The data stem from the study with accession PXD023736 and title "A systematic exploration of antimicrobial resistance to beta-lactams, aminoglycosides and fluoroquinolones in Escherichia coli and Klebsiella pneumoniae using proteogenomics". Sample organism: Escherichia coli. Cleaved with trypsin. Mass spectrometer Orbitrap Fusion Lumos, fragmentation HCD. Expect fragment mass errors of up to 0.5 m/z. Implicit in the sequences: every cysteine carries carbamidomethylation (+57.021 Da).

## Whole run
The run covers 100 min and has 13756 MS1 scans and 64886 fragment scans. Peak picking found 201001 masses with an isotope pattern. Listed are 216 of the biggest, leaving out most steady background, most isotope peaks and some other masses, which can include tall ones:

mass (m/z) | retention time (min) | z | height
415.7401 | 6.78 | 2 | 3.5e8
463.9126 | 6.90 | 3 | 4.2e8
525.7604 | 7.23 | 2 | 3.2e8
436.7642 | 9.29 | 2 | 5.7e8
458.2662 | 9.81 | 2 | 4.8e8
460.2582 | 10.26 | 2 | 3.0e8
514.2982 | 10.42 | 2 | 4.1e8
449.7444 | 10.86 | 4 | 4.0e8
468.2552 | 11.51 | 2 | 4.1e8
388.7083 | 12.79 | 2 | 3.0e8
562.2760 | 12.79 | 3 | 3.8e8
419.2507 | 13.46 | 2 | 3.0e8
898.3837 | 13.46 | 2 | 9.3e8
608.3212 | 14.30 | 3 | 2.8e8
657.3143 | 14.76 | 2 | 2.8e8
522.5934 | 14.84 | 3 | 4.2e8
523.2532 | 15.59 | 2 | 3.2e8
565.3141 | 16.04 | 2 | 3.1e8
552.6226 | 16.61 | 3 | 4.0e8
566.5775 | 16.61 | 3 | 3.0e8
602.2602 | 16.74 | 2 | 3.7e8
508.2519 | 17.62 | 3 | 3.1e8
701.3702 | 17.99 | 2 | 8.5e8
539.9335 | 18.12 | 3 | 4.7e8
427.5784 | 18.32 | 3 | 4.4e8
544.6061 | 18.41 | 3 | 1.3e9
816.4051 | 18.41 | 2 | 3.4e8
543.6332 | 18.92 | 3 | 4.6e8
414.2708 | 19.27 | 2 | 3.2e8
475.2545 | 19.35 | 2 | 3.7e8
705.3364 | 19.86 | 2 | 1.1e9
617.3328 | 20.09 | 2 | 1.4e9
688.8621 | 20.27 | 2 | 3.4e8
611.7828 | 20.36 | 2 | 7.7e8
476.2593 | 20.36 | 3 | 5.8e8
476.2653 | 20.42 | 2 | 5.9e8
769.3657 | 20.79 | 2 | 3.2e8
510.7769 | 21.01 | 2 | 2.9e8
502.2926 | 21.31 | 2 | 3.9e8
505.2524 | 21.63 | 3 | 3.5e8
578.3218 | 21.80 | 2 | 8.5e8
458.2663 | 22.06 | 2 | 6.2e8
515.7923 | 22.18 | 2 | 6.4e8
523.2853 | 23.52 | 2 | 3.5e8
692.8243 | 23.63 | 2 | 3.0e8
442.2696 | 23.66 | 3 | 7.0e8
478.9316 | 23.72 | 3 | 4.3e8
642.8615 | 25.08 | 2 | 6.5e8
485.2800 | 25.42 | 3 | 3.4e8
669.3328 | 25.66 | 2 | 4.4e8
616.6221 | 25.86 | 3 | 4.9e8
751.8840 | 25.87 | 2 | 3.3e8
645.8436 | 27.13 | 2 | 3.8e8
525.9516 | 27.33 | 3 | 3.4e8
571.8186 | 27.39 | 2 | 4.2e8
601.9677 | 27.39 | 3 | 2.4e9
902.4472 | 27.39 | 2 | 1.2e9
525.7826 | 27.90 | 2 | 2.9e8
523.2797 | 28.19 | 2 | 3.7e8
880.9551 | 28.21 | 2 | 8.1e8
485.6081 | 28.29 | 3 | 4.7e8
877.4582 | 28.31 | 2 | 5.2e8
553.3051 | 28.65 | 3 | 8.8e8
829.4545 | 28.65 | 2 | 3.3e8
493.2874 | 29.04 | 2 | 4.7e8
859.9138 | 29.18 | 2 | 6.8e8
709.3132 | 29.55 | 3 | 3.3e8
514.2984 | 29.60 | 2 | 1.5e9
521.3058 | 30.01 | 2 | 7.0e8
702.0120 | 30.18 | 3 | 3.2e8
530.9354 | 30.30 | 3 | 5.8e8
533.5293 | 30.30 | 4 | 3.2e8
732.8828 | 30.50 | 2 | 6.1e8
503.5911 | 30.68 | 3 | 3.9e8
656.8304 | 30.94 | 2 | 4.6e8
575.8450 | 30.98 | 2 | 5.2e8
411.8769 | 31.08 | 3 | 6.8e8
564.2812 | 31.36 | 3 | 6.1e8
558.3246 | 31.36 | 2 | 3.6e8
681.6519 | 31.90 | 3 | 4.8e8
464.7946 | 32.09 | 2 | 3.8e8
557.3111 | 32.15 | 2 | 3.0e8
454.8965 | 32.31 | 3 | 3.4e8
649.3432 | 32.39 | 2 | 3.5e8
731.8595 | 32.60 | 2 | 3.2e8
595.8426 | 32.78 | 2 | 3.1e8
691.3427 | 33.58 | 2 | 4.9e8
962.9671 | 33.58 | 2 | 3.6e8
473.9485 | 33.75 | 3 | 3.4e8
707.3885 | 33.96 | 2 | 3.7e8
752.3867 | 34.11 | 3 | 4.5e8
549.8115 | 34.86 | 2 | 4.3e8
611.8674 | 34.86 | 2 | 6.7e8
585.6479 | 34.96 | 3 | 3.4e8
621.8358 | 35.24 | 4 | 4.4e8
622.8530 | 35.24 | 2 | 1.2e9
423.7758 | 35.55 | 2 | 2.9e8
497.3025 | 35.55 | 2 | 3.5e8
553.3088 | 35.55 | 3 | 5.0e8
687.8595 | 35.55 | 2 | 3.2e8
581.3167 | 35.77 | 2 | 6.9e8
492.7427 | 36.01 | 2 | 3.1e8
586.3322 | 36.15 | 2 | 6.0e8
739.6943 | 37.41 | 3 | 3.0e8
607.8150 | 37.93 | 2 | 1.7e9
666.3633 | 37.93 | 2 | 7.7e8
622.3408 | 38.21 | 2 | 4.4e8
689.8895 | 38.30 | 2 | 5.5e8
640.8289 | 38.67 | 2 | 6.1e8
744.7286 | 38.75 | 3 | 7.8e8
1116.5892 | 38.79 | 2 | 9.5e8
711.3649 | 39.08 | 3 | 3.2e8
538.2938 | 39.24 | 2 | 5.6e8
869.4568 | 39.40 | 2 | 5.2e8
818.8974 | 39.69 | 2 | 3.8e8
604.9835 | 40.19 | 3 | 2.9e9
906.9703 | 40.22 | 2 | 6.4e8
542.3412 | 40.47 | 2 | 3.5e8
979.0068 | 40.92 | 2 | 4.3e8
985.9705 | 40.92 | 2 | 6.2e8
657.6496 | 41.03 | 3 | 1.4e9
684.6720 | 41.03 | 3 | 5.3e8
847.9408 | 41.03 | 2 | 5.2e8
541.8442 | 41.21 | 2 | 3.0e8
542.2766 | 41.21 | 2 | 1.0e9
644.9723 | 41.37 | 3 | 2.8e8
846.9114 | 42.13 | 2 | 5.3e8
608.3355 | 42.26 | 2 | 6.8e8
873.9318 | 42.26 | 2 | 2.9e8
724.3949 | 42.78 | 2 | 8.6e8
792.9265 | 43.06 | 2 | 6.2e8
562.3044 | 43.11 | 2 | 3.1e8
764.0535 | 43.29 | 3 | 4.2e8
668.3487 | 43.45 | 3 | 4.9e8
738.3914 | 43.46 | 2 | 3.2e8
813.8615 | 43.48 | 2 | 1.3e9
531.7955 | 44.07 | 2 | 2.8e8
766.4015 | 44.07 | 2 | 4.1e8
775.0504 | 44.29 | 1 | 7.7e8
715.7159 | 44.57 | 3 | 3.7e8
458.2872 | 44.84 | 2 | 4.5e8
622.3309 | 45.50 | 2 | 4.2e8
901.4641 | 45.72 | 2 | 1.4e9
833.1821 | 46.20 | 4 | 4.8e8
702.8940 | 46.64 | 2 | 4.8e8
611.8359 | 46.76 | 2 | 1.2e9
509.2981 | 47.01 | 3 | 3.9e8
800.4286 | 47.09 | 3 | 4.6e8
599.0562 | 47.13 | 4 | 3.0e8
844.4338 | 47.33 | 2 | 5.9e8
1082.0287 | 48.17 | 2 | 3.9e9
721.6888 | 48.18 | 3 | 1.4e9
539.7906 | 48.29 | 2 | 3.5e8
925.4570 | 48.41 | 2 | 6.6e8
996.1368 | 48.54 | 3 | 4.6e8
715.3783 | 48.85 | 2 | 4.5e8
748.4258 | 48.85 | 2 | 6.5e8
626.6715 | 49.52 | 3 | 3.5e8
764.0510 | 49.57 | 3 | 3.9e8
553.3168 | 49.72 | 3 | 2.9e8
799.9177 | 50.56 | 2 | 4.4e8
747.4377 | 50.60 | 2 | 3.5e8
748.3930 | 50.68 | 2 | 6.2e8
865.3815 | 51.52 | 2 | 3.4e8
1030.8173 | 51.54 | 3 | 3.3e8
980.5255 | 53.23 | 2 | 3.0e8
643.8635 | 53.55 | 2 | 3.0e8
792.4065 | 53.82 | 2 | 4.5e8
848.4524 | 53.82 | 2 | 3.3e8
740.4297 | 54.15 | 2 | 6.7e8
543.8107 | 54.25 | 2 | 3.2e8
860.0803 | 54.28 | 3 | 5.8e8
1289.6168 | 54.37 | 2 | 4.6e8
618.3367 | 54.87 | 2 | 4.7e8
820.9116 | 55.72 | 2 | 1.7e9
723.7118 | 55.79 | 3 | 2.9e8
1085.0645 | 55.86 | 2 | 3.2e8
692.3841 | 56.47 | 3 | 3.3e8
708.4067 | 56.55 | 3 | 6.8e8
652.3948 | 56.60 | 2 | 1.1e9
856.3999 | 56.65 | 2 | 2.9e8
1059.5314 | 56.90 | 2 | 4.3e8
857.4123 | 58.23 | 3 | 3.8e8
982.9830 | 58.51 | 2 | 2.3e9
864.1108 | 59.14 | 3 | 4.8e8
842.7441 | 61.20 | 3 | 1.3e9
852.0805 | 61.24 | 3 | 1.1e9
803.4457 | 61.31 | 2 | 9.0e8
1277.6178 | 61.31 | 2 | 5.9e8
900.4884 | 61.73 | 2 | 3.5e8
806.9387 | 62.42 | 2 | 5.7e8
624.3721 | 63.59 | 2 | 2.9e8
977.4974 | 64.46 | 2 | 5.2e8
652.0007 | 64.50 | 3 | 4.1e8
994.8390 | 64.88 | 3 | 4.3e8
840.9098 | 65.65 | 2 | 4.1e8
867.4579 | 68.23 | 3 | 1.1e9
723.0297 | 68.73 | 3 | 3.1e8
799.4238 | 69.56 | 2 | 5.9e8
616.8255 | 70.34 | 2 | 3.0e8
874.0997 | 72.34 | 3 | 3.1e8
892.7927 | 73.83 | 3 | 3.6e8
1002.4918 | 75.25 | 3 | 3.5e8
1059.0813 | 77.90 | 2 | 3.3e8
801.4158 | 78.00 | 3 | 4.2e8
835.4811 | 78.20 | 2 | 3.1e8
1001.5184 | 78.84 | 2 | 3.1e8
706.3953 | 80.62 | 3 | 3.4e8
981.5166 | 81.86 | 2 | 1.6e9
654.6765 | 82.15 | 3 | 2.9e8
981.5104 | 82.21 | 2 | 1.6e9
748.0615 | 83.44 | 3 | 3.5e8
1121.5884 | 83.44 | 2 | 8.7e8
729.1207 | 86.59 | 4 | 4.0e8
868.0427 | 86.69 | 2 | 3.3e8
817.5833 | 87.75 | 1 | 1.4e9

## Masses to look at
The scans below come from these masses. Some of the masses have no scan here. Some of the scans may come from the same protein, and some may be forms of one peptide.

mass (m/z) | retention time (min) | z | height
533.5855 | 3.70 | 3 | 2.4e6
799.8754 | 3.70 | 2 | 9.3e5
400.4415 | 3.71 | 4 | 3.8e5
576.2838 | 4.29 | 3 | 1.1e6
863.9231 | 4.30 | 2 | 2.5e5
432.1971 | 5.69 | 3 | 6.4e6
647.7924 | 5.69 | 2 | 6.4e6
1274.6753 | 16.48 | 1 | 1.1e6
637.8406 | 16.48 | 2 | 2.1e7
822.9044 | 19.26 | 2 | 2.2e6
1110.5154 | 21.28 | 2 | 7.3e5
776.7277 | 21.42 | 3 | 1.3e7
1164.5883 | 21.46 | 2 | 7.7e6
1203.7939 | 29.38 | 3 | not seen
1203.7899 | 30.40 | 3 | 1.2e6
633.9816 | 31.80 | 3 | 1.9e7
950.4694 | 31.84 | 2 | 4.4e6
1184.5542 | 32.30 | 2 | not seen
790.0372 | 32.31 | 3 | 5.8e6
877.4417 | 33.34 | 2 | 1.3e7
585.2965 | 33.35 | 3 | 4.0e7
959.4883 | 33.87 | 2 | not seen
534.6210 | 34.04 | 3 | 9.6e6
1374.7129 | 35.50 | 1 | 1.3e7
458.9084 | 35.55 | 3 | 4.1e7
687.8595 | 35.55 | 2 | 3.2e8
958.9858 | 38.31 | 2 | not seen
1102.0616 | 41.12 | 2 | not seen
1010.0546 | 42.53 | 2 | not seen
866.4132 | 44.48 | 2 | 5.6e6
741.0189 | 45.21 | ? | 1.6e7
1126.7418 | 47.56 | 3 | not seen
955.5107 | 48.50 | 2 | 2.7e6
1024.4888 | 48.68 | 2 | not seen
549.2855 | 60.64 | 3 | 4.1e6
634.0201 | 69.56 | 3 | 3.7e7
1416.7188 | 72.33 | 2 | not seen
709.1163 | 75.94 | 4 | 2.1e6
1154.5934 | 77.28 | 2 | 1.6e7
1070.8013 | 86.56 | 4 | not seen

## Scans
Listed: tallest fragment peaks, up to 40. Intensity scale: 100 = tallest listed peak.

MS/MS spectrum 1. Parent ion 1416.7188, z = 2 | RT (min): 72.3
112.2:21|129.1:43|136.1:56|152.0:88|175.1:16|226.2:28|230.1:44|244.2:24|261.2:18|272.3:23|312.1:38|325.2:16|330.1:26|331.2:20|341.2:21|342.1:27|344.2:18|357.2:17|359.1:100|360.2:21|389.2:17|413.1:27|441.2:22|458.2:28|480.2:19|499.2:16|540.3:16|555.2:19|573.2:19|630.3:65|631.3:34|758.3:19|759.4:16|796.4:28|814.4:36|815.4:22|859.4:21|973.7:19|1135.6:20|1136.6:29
Sequence: DNEVDKILGLEIGADDYITKPFNPR
Conf.: fairly confident, 90%
Identified fragments:
immonium Y 136.1
y1 175.1
b2 230.1
y2 272.3
b3-H2O 341.2
b3-NH3 342.1
b3 359.1
b3 iso1 360.2
b4-NH3 441.2
b4 458.2
b5-H2O 555.2
b5 573.2
y5 630.3
y5 iso1 631.3
y6 758.3
b7-H2O 796.4
b7 814.4
b7 iso1 815.4
y7 859.4
y9 1135.6

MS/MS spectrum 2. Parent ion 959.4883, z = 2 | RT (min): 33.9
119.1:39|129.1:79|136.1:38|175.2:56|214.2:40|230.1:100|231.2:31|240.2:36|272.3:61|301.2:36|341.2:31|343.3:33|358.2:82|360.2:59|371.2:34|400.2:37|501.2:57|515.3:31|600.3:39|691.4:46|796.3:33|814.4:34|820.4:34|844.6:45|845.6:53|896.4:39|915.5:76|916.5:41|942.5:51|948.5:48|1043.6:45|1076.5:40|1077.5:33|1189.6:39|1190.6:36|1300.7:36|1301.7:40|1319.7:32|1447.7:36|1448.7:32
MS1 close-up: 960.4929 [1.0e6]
Sequence: TQQIEELQKEW(+3.99)TQPR
Conf.: fairly confident, 90%
Identified fragments:
y1 175.2
b2 230.1
y2 272.3
b3-NH3 341.2
b3 358.2
y3 400.2
y4 501.2
b5 600.3
y5 691.4
y6 820.4
y7 948.5
y8 1076.5
y8 iso1 1077.5
y9 1189.6
y9 iso1 1190.6
y11 1447.7
y11 iso1 1448.7

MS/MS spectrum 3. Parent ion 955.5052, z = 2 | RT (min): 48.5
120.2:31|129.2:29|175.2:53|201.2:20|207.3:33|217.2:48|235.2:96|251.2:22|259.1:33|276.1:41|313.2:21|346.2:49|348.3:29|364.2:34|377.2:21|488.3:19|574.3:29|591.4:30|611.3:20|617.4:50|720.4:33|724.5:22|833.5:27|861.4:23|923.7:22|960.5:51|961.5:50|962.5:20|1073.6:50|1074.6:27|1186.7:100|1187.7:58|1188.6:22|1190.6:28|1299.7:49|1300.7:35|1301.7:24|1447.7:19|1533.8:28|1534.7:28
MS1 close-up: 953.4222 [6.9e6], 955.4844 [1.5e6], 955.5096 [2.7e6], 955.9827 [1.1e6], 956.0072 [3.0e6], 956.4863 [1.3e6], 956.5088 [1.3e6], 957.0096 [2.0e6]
Sequence: M(+15.99)QTPHILIVEDELVTR
Conf.: confident, 99%
Identified fragments:
a1 120.2
y1 175.2
b2-NH3 or y2-NH3 259.1
y2 276.1
b3 377.2
y4 488.3
b5 611.3
y5 617.4
b6 724.5
y7 861.4
y8 960.5
y9 1073.6
y9 iso1 1074.6
y10 1186.7
y10 iso1 1187.7
y11 1299.7
y11 iso1 1300.7
y13 1533.8
y13 iso1 1534.7

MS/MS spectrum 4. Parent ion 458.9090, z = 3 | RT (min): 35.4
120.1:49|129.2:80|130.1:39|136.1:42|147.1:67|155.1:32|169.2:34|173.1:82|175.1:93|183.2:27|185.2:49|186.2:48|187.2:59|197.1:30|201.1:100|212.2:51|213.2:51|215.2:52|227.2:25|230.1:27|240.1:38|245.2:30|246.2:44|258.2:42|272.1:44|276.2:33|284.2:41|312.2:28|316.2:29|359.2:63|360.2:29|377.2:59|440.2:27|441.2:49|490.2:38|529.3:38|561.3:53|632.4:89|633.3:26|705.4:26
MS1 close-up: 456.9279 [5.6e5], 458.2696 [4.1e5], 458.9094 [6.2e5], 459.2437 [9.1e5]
Sequence: AEAEQTLAALTEK
Conf.: confident, 99%
Identified fragments:
y1-H2O 129.2
y1 147.1
a2 173.1
b2 201.1
b3 272.1
y2 276.2
y3 377.2
y4 490.2
b5 529.3
y5 561.3
y6 632.4
y6 iso1 633.3

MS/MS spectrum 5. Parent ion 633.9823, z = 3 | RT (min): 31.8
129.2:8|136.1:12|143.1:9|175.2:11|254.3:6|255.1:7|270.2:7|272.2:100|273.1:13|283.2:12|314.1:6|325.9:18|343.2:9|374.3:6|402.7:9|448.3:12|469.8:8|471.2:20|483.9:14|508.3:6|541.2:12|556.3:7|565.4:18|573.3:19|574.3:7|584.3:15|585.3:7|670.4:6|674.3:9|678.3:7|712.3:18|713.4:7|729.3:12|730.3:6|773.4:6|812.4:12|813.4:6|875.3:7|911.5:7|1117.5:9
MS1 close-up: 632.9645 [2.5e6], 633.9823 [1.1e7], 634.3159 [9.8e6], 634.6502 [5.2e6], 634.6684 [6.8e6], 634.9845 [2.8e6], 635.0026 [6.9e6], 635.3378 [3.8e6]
Sequence: RADQIQW(+3.99)SAGIEPGDPR
Conf.: fairly confident, 85%
Identified fragments:
a1 129.2
y1 175.2
y2-NH3 255.1
y2 272.2
b3 343.2
b4 471.2
y5 541.2
a5 556.3
b5 584.3
b5 iso1 585.3
y6 670.4
b6 712.3
b6 iso1 713.4
b13^2+ 729.3
y9 911.5
b10 1117.5

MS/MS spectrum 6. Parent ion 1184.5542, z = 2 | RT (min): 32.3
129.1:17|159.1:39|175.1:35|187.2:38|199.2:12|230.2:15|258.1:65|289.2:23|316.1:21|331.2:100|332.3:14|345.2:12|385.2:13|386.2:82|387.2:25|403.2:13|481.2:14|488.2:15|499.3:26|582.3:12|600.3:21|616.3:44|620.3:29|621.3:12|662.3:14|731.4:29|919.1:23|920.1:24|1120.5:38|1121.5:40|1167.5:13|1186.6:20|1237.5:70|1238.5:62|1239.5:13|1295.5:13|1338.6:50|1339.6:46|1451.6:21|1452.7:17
Sequence: SVESEPCKITPTFTEESDGVR
Conf.: confident, 99%
Identified fragments:
a2 159.1
y1 175.1
b2 187.2
b3 316.1
y3 331.2
b4-H2O 385.2
b4 403.2
y6 662.3
y16^2+ 919.1
y11 1237.5
y11 iso1 1238.5
y12 1338.6
y12 iso1 1339.6
y13 1451.6
y13 iso1 1452.7

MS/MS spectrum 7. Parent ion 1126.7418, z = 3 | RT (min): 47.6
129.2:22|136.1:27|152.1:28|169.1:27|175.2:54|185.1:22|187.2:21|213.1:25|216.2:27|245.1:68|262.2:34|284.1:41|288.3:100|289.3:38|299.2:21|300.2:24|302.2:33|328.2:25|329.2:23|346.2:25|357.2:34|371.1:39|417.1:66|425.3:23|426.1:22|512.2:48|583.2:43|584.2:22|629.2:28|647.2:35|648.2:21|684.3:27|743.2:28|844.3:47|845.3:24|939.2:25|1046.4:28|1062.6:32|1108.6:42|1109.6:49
Sequence: CSADETPVCCCMDVGTIM(+15.99)DNSDCTASYSR
Conf.: tentative, 60%
Also possible: CSADETPVCCCM(+15.99)DVGTIMDNSDCTASYSR - doubtful, 25%
Identified fragments (first sequence):
immonium Y 136.1
y1 175.2
y3^2+ 213.1
y2-NH3 245.1
y2 262.2
y3 425.3
y4 512.2
y5 583.2
y5 iso1 584.2
y6 684.3
b7-H2O 743.2
y7 844.3
y7 iso1 845.3
y9 1046.4

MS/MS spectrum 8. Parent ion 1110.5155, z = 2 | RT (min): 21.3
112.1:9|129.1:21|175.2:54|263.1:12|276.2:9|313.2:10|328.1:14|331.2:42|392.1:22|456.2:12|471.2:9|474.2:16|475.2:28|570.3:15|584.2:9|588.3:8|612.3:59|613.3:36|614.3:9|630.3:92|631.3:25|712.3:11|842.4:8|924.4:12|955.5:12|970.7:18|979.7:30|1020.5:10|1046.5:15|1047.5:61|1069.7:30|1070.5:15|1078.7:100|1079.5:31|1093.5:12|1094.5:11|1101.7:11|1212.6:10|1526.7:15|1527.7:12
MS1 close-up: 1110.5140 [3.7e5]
Sequence: M(+15.99)DEFKPEDELKPDPSDRR
Conf.: fairly confident, 90%
Identified fragments:
y1 175.2
b2 263.1
y2-H2O 313.2
y2 331.2
b3 392.1
y5-H2O 612.3
y5 630.3
y5 iso1 631.3
y7 842.4
y8 or y16-H2O^2+ 970.7
y16^2+ 979.7
parent-H2O^2+ 1101.7
y10 1212.6

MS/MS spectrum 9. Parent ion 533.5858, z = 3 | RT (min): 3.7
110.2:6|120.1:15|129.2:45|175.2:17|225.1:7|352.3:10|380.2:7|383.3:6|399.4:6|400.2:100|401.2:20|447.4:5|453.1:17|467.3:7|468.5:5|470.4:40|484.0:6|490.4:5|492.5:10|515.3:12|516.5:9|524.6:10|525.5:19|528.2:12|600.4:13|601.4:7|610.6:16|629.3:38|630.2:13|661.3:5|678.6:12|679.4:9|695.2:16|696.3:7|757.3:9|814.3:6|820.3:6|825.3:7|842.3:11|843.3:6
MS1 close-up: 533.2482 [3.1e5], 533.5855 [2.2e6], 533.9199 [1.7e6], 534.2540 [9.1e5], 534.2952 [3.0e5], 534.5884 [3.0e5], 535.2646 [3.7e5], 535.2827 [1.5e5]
Sequence: GGQHSGGNFKNDPQR
Conf.: confident, 99%
Identified fragments:
immonium H 110.2
immonium F 120.1
y1 175.2
b3-H2O 225.1
a4 352.3
b4 380.2
y3-NH3 383.3
y3 400.2
y3 iso1 401.2
y7^2+ or y12^3+ 453.1
b5 467.3
y4 515.3
b12^2+ 600.4
y11^2+ 610.6
y5 629.3
y5 iso1 630.2
b8 695.2
b8 iso1 696.3
y6 757.3
b9-NH3 825.3
b9 842.3
b9 iso1 843.3

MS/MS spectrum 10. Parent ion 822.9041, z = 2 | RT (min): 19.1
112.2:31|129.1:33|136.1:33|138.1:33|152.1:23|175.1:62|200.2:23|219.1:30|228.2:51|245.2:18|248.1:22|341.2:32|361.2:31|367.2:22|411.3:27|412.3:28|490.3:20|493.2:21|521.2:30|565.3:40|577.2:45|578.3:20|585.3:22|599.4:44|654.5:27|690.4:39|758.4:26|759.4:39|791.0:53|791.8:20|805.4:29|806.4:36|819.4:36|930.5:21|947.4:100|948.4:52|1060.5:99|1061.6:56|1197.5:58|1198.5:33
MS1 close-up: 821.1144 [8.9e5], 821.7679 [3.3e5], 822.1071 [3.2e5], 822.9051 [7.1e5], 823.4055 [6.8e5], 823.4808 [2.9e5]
Sequence: AM(+15.99)TQHLQEISESVR
Conf.: confident, 99%
Identified fragments:
y1 175.1
b2 219.1
y3 361.2
y4 490.3
y5 577.2
y5 iso1 578.3
b5 585.3
y10^2+ 599.4
y11-H2O^2+ 654.5
y6 690.4
y7 819.4
y8-NH3 930.5
y8 947.4
y8 iso1 948.4
y9 1060.5
y9 iso1 1061.6
y10 1197.5
y10 iso1 1198.5

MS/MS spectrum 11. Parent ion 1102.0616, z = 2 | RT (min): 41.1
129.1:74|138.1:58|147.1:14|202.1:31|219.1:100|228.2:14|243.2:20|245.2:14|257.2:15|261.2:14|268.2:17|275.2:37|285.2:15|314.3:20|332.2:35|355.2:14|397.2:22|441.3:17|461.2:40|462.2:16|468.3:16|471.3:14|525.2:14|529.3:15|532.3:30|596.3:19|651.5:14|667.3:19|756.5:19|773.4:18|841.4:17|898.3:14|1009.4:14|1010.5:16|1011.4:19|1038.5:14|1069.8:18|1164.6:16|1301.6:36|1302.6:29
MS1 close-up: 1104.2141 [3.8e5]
Sequence: AM(+15.99)IEAGAAAVHFEDQLASVKK isolated at M+1
Conf.: fairly confident, 90%
Identified fragments:
y1-H2O 129.1
y1 147.1
b2 219.1
y2-H2O 257.2
y2 275.2
b3-H2O 314.3
b3 332.2
y4 461.2
y4 iso1 462.2
y5 532.3
y11^2+ 651.5
y7-NH3 756.5
y7 773.4
a11 1010.5
b11 1038.5
y10 1164.6
y11 1301.6
y11 iso1 1302.6

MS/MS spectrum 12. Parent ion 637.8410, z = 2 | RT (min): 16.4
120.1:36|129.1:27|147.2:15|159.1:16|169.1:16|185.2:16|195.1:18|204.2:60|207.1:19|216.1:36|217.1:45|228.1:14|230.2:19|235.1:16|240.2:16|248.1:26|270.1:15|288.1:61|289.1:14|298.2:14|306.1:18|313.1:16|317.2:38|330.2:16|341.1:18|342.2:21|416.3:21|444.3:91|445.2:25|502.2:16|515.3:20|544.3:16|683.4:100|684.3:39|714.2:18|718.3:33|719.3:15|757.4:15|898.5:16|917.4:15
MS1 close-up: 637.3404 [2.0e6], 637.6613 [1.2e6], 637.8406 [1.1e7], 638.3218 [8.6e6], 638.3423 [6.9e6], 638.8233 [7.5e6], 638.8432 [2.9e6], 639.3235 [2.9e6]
Sequence: FSAASQPAAPVTK
Conf.: confident, 99%
Identified fragments:
y1-H2O 129.1
y1 147.2
a2 207.1
b2-H2O 217.1
y2-H2O 230.2
b2 235.1
y2 248.1
b3-H2O 288.1
b3 306.1
y3-NH3 330.2
y7^2+ 342.2
y4 444.3
y4 iso1 445.2
y5 515.3
y7 683.4
y7 iso1 684.3
y9 898.5

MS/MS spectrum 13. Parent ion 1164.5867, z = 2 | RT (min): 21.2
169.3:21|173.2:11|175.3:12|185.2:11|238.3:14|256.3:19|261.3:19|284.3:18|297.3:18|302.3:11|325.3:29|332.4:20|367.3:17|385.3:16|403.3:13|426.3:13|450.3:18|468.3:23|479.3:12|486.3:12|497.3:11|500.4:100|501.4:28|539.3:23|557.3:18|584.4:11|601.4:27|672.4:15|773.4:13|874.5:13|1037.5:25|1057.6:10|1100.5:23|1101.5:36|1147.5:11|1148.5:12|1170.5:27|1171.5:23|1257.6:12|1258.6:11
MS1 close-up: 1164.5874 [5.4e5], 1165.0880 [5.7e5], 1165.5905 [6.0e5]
Sequence: ETATTAPVQTASPAQTTATPAAGGK
Conf.: confident, 99%
Identified fragments:
y3 261.3
b3-H2O 284.3
b3 302.3
y4 332.4
y5-H2O or b4-H2O 385.3
y5 or b4 403.3
b5-H2O 486.3
y6 500.4
y6 iso1 501.4
b6-H2O 557.3
y7-NH3 584.4
y7 601.4
b7 or y8 672.4
y9 773.4
y10 874.5
y13 1170.5
y13 iso1 1171.5
y14 1257.6
y14 iso1 1258.6

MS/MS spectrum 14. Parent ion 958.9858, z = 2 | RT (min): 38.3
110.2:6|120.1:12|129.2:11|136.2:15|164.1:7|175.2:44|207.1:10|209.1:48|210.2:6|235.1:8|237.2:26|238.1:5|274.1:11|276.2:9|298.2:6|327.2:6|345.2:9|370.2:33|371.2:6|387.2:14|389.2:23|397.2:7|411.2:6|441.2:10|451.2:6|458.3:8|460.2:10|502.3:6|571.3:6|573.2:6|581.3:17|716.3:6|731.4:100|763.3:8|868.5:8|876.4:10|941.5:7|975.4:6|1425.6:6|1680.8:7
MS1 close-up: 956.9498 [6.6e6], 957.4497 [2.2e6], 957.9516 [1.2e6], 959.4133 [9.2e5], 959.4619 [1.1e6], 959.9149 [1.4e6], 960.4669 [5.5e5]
Sequence: HVPGTPYW(+3.99)VITNTNTGR
Conf.: tentative, 40%
Identified fragments:
immonium Y 136.2
y1 175.2
a2 209.1
b2 237.2
b6-H2O 571.3
y7 763.3
y8 876.4
y9 975.4
y12 1425.6
y15 1680.8

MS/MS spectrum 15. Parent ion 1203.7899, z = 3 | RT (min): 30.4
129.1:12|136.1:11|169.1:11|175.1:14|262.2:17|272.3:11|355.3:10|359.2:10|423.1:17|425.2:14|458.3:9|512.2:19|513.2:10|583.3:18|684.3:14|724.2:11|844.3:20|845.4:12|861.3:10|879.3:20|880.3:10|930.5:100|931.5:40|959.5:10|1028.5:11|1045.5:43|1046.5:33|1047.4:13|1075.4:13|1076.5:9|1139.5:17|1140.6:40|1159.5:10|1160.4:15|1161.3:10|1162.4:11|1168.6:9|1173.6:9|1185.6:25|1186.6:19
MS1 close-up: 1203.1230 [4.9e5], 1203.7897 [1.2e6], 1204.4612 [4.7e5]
Sequence: SKCSADETPVCCCM(+15.99)DVGTIM(+15.99)DNSDCTASYSR
Conf.: fairly confident, 90%
Identified fragments:
immonium Y 136.1
y1 175.1
y2 262.2
b3-NH3 359.2
y3 425.2
y4 512.2
y5 583.3
y6 684.3
y7 844.3
y7 iso1 845.4
b8-H2O 861.3
b8 879.3
b8 iso1 880.3
y8 959.5
b10 1075.4
b10 iso1 1076.5
y10 1160.4
y10 iso1 1161.3

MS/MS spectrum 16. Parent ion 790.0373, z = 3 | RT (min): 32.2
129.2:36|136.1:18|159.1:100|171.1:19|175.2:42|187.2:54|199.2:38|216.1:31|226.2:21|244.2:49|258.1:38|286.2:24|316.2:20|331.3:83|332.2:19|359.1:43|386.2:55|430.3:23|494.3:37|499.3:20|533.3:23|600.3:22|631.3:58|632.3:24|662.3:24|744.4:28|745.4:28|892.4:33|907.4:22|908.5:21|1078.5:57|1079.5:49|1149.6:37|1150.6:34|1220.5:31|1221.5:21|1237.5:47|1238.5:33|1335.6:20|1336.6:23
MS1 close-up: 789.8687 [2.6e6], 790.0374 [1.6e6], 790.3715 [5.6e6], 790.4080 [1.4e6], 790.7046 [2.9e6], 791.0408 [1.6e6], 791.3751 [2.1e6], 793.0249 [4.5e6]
Same neutral mass as scan 6, in a different charge state and at about the same time. Shared peaks include scan 6's b2, b3, y1, y3, y6 and y11.
Sequence: SVESEPCKITPTFTEESDGVR
Conf.: fairly confident, 90%
Identified fragments:
a2 159.1
y1 175.2
b2 187.2
b3 316.2
y3 331.3
y5 533.3
y6 662.3
y8 892.4
y11 1237.5
y11 iso1 1238.5

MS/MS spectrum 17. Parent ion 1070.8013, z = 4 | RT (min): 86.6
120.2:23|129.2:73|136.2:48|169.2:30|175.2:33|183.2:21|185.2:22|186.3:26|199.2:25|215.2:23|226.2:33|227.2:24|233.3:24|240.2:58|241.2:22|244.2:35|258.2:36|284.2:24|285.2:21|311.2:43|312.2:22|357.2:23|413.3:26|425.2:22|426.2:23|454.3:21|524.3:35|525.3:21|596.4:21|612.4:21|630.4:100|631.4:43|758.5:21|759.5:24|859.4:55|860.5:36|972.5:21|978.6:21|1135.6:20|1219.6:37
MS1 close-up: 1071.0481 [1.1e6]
Sequence: EQANVALM(+15.99)FLTGRDNEVDKILGLEIGADDYITKPFNPR isolated at M+1
Conf.: tentative, 55%
Identified fragments:
immonium F 120.2
immonium Y 136.2
y1 175.2
b2-H2O 240.2
b2 258.2
b3-H2O 311.2
b4-H2O 425.2
b4-NH3 426.2
b5-H2O 524.3
b6-NH3 596.4
y5-H2O 612.4
y5 630.4
y5 iso1 631.4
y6 758.5
y7 859.4
y7 iso1 860.5
y8 or b27^3+ 972.5
y9 1135.6

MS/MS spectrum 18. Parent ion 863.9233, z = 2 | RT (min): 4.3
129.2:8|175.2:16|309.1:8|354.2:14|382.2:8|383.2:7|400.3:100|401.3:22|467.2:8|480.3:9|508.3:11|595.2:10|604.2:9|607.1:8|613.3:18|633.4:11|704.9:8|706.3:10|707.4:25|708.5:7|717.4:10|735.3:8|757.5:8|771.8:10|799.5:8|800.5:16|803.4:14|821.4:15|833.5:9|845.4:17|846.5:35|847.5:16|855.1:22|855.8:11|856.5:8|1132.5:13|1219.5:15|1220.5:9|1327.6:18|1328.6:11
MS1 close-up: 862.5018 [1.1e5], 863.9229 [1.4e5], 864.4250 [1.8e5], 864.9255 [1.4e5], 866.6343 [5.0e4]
Relative to scan 9, this peptide measures about 128.10 Da heavier. Shared peaks include scan 9's y1, y3 and y6. Shifted by that mass: that scan's b4 to 508.3 (b5 here), b5 to 595.2 (b6 here).
Sequence: KGGQHSGGNFKNDPQR
Conf.: confident, 99%
Identified fragments:
y1 175.2
b4-NH3 354.2
y3-H2O 382.2
y3 400.3
y3 iso1 401.3
a5 480.3
b5 508.3
b6 595.2
b12^2+ 607.1
y6 757.5
y14^2+ 771.8
parent-H2O^2+ 855.1
parent-NH3^2+ 855.8
y10 1132.5
y11 1219.5
y11 iso1 1220.5
b13 1327.6
b13 iso1 1328.6

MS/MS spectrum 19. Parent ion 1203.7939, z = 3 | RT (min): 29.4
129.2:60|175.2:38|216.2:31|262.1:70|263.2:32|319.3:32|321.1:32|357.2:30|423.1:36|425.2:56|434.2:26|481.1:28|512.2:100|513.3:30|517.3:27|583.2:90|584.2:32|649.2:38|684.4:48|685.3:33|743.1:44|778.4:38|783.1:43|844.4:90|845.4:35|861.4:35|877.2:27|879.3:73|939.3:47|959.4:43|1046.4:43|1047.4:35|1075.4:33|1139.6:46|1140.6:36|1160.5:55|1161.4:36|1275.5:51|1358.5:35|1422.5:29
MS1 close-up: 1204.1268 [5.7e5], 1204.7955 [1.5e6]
The same precursor as scan 15. The peaks in common include scan 15's y2, y3, y4, y5, y6, y7, y8 and y10.
Sequence: SKCSADETPVCCCM(+15.99)DVGTIM(+15.99)DNSDCTASYSR
Conf.: confident, 99%
Identified fragments:
y1 175.2
b2 216.2
y2 262.1
y3 425.2
y4 512.2
y4 iso1 513.3
b5-NH3 517.3
y5 583.2
y5 iso1 584.2
b6 649.2
y6 684.4
b7 or b13^2+ 778.4
y7 844.4
y7 iso1 845.4
b8-H2O 861.4
b8 879.3
y8 959.4
y9 1046.4
y9 iso1 1047.4
b10 1075.4
y10 1160.5
y10 iso1 1161.4
y11 1275.5
y12 1422.5

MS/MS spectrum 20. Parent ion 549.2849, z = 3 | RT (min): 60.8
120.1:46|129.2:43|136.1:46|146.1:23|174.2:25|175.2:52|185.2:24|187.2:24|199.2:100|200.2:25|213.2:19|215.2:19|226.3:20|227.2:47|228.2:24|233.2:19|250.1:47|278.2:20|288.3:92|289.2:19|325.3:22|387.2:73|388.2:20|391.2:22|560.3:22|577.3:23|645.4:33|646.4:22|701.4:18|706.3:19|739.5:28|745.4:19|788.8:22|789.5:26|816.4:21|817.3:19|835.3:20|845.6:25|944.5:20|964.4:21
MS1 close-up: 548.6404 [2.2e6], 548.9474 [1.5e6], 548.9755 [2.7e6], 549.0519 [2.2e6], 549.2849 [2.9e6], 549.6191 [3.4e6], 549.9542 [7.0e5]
Sequence: LLQTLIEEEW(+3.99)PDR
Conf.: fairly confident, 90%
Identified fragments:
y1 175.2
a2 199.2
b2 227.2
y3 387.2
y3 iso1 388.2
y4-NH3 560.3
y4 577.3
y11-H2O^2+ 701.4
y5 706.3
y6 835.3
y7 964.4

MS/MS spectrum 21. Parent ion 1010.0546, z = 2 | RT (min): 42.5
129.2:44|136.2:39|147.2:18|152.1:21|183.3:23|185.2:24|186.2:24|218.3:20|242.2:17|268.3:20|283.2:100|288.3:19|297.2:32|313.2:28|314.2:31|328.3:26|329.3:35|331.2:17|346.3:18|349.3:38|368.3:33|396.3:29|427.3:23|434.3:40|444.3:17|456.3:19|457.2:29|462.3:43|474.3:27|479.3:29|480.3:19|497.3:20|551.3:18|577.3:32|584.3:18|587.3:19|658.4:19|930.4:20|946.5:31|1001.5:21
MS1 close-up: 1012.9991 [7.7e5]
Sequence: KGYINSLGALTGGQALQQAK isolated at M+1
Conf.: leaning, 65%
Also possible: KGYIN(+0.98)SLGALTGGQALQQAK - doubtful, 20%
Identified fragments (first sequence):
y1-H2O 129.2
immonium Y 136.2
y1 147.2
b2 186.2
y2 218.3
y3-H2O 328.3
y3-NH3 329.3
b3-H2O 331.2
y3 346.3
b3 349.3
a4 434.3
b4-H2O 444.3
y4-H2O 456.3
y4-NH3 457.2
b4 462.3
y4 474.3
y12-H2O^2+ 584.3
y5 587.3
y6 658.4
y10 1001.5

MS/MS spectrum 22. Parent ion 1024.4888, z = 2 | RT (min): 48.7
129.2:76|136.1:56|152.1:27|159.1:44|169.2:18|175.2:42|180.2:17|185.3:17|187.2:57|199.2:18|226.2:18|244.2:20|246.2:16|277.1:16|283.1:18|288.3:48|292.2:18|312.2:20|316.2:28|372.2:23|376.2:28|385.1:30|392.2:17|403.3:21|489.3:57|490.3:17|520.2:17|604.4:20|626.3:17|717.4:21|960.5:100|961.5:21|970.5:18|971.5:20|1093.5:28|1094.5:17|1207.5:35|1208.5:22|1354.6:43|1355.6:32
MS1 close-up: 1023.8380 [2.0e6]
Sequence: SVESYKFNGW(+3.99)ELDINSR
Conf.: fairly confident, 85%
Identified fragments:
immonium Y 136.1
a2 159.1
b2-H2O 169.2
y1 175.2
b2 187.2
y2-H2O 244.2
a3 288.3
b3 316.2
y3 376.2
b4-H2O 385.1
b4 403.3
y4 489.3
y4 iso1 490.3
y5 604.4
y6 717.4
y9 1093.5
y9 iso1 1094.5
y10 1207.5
y10 iso1 1208.5
y11 1354.6
y11 iso1 1355.6

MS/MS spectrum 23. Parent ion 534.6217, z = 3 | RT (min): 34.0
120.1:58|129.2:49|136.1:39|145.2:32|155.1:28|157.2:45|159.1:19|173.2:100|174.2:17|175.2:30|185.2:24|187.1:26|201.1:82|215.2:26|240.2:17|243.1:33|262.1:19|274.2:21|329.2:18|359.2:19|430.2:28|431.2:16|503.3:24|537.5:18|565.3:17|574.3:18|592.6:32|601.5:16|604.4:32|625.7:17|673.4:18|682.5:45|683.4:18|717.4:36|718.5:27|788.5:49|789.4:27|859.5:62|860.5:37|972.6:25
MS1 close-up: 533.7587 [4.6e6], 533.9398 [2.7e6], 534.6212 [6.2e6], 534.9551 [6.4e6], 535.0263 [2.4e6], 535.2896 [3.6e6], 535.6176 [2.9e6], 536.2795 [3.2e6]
Against scan 4, the neutral mass is about 227.14 Da heavier. Recurring here: scan 4's b2. Shifted by that mass: that scan's y2 to 503.3 (y4 here), y3 to 604.4 (y5 here), y4 to 717.4 (y6 here), y5 to 788.5 (y7 here), y6 to 859.5 (y8 here).
Sequence: AEAEQTLAALTEKAR
Conf.: confident, 99%
Identified fragments:
y1-H2O 157.2
a2 173.2
y1 175.2
b2 201.1
y8^2+ 430.2
y4 503.3
y10^2+ 537.5
y11^2+ 601.5
y5 604.4
y6 717.4
y7 788.5
y7 iso1 789.4
y8 859.5
y8 iso1 860.5
y9 972.6

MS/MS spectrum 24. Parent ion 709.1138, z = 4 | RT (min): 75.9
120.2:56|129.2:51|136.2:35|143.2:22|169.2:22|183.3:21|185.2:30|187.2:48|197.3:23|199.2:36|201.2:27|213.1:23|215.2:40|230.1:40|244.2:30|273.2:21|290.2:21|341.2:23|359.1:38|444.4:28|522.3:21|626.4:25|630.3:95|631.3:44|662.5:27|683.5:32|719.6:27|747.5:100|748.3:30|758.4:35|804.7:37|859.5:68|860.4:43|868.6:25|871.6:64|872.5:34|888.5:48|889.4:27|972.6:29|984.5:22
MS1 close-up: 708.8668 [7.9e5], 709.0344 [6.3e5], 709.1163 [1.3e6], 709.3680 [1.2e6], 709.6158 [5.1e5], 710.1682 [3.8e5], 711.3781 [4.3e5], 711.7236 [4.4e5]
Sequence: DNEVDKILGLEIGADDYITKPFNPR isolated at M+1
Conf.: tentative, 40%
Also possible: DNEVDKILGLEIGADDYITKPFN(+0.98)PR - doubtful, 10%
Identified fragments (first sequence):
immonium F 120.2
immonium Y 136.2
b2-NH3 213.1
b2 230.1
b3 359.1
y5 630.3
y5 iso1 631.3
y11^2+ 683.5
y13^2+ 747.5
y6 758.4
y7 859.5
y7 iso1 860.4
y15^2+ 868.6
y8 972.6
b9 984.5

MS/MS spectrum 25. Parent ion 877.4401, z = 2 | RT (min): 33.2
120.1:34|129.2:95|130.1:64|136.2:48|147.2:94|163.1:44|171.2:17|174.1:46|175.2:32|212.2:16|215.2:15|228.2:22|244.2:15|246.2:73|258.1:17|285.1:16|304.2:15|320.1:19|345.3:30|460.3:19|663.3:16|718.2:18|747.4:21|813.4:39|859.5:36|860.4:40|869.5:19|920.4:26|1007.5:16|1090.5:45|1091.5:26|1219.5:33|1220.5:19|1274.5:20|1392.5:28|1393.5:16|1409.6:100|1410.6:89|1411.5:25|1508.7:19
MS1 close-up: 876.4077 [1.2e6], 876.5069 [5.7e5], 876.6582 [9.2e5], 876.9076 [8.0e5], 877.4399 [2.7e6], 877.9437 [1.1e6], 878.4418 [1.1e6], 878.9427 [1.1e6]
Sequence: W(+3.99)EGITRPYSAEDVVK
Conf.: fairly confident, 90%
Identified fragments:
y1-H2O 129.2
immonium Y 136.2
y1 147.2
a1 163.1
y2-H2O 228.2
y2 246.2
b2 320.1
y3 345.3
y4 460.3
y13^2+ 718.2
b6 or y7 747.4
y9 or b8 1007.5
b12-NH3 1392.5
b12-NH3 iso1 1393.5
b12 1409.6
b12 iso1 1410.6
b13 1508.7

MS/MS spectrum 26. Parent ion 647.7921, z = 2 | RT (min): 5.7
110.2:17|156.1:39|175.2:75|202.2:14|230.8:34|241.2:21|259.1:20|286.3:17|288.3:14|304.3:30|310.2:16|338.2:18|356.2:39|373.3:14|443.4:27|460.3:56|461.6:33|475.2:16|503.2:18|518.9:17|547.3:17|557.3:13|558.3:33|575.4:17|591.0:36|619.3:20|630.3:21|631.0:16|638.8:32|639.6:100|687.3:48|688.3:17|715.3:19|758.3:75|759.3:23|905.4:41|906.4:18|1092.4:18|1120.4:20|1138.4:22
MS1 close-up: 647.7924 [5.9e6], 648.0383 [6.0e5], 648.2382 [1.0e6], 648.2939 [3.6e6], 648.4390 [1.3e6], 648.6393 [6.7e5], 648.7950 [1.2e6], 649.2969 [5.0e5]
Sequence: GGSGNFAEDRER
Conf.: confident, 99%
Identified fragments:
y1 175.2
b3 202.2
b4-H2O 241.2
b4 259.1
y2-H2O 286.3
y2 304.3
b5-NH3 356.2
b5 373.3
y3-NH3 443.4
y3 460.3
y7^2+ 461.6
b6-NH3 503.2
y8^2+ 518.9
y9^2+ 547.3
y4-H2O 557.3
y4 575.4
y10^2+ 591.0
y11^2+ 619.3
parent-H2O^2+ 638.8
a11 1092.4
b11 1120.4

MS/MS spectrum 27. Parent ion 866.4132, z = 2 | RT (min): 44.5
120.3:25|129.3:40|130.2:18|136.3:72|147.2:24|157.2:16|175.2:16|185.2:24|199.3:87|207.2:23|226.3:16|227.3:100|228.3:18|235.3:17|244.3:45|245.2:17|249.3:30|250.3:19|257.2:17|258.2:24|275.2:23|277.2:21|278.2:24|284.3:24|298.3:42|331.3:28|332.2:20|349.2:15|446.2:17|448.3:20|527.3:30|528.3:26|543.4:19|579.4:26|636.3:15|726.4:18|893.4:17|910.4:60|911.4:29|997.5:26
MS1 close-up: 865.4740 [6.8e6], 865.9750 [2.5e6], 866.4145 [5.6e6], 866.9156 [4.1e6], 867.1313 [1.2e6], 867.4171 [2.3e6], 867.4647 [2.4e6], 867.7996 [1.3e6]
Sequence: LLAYNCSPSFNW(+3.99)QK
Conf.: fairly confident, 90%
Identified fragments:
y1-H2O or y2-H2O^2+ 129.3
immonium Y 136.3
y1 147.2
a2 199.3
b2 227.3
y2-H2O 257.2
y2-NH3 258.2
y2 275.2
b3 298.3
y3-NH3 448.3
y4 579.4
y10^2+ 636.3
y5 726.4
y7 910.4
y7 iso1 911.4
y8 997.5

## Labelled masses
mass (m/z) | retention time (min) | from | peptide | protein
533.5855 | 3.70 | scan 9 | GGQHSGGNFKNDPQR | ymdF (or a close relative)
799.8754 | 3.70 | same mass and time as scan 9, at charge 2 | GGQHSGGNFKNDPQR | ymdF (or a close relative)
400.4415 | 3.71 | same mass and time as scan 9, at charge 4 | GGQHSGGNFKNDPQR | ymdF (or a close relative)
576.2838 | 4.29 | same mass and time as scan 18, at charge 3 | KGGQHSGGNFKNDPQR | ymdF (or a close relative)
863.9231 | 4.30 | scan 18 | KGGQHSGGNFKNDPQR | ymdF (or a close relative)
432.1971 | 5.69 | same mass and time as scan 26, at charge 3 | GGSGNFAEDRER | ymdF
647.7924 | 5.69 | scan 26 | GGSGNFAEDRER | ymdF
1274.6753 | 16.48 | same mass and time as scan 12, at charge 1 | FSAASQPAAPVTK | seqA
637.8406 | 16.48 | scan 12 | FSAASQPAAPVTK | seqA
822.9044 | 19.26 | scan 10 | AM(+15.99)TQHLQEISESVR | ydfH
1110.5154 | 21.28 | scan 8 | M(+15.99)DEFKPEDELKPDPSDRR | damX
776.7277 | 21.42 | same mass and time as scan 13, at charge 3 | ETATTAPVQTASPAQTTATPAAGGK | damX
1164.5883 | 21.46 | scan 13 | ETATTAPVQTASPAQTTATPAAGGK | damX
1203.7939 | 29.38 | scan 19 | SKCSADETPVCCCM(+15.99)DVGTIM(+15.99)DNSDCTASYSR | yfcZ
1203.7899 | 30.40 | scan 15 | SKCSADETPVCCCM(+15.99)DVGTIM(+15.99)DNSDCTASYSR | yfcZ
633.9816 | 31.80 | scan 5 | RADQIQW(+3.99)SAGIEPGDPR | aceA
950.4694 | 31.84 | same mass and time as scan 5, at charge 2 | RADQIQW(+3.99)SAGIEPGDPR | aceA
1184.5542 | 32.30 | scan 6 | SVESEPCKITPTFTEESDGVR | yfcZ
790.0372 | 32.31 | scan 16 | SVESEPCKITPTFTEESDGVR | yfcZ
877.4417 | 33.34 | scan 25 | W(+3.99)EGITRPYSAEDVVK | aceA
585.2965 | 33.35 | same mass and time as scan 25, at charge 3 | W(+3.99)EGITRPYSAEDVVK | aceA
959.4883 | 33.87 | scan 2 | TQQIEELQKEW(+3.99)TQPR | aceA
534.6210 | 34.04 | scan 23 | AEAEQTLAALTEKAR | yfcZ
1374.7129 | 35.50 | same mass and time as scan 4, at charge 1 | AEAEQTLAALTEK | yfcZ
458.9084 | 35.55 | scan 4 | AEAEQTLAALTEK | yfcZ
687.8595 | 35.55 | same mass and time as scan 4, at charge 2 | AEAEQTLAALTEK | yfcZ
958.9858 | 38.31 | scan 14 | HVPGTPYW(+3.99)VITNTNTGR (only a guess) | seqA, if the peptide is right
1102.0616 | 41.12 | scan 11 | AM(+15.99)IEAGAAAVHFEDQLASVKK isolated at M+1 | aceA
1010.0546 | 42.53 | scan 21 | KGYINSLGALTGGQALQQAK isolated at M+1 (uncertain) | aceA
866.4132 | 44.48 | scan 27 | LLAYNCSPSFNW(+3.99)QK | aceA
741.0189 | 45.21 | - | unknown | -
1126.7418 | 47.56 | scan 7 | CSADETPVCCCMDVGTIM(+15.99)DNSDCTASYSR (site uncertain) | yfcZ
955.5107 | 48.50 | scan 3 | M(+15.99)QTPHILIVEDELVTR | arcA
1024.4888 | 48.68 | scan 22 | SVESYKFNGW(+3.99)ELDINSR | arcA
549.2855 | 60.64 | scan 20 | LLQTLIEEEW(+3.99)PDR | rhlB
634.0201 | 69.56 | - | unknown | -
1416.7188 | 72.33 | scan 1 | DNEVDKILGLEIGADDYITKPFNPR | arcA
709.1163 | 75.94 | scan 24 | DNEVDKILGLEIGADDYITKPFNPR isolated at M+1 (only a guess) | arcA, if the peptide is right
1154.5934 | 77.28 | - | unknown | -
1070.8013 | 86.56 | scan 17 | EQANVALM(+15.99)FLTGRDNEVDKILGLEIGADDYITKPFNPR isolated at M+1 (uncertain) | arcA, if the peptide is right

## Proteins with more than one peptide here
- Scans 1, 3 and 22: 3 peptides of Aerobic respiration control protein ArcA (arcA, P0A9Q3). These scans cover residues 1-16, 84-108 and 133-149 of its 238 residues. Scans 17 and 24 may belong here too.
- Scans 2, 5, 11, 21, 25 and 27: 6 peptides of Isocitrate lyase (aceA, P0A9G6). These scans cover residues 5-34, 63-82, 130-146, 174-194 and 313-326 of its 434 residues.
- Scans 4, 6, 7, 15, 16, 19 and 23: 5 peptides of UPF0381 protein YfcZ (yfcZ, P0AD33). These scans cover residues 2-32 and 38-73 of its 94 residues.
- Scans 8 and 13: 2 peptides of Cell division protein DamX (damX, Q8X826). These scans cover residues 1-18 and 308-332 of its 428 residues.
- Scans 9, 18 and 26: 3 peptides of Uncharacterized protein YmdF (ymdF, P56614). These scans cover residues 6-17 and 24-39 of its 57 residues. 2 of the peptides could also come from a close relative.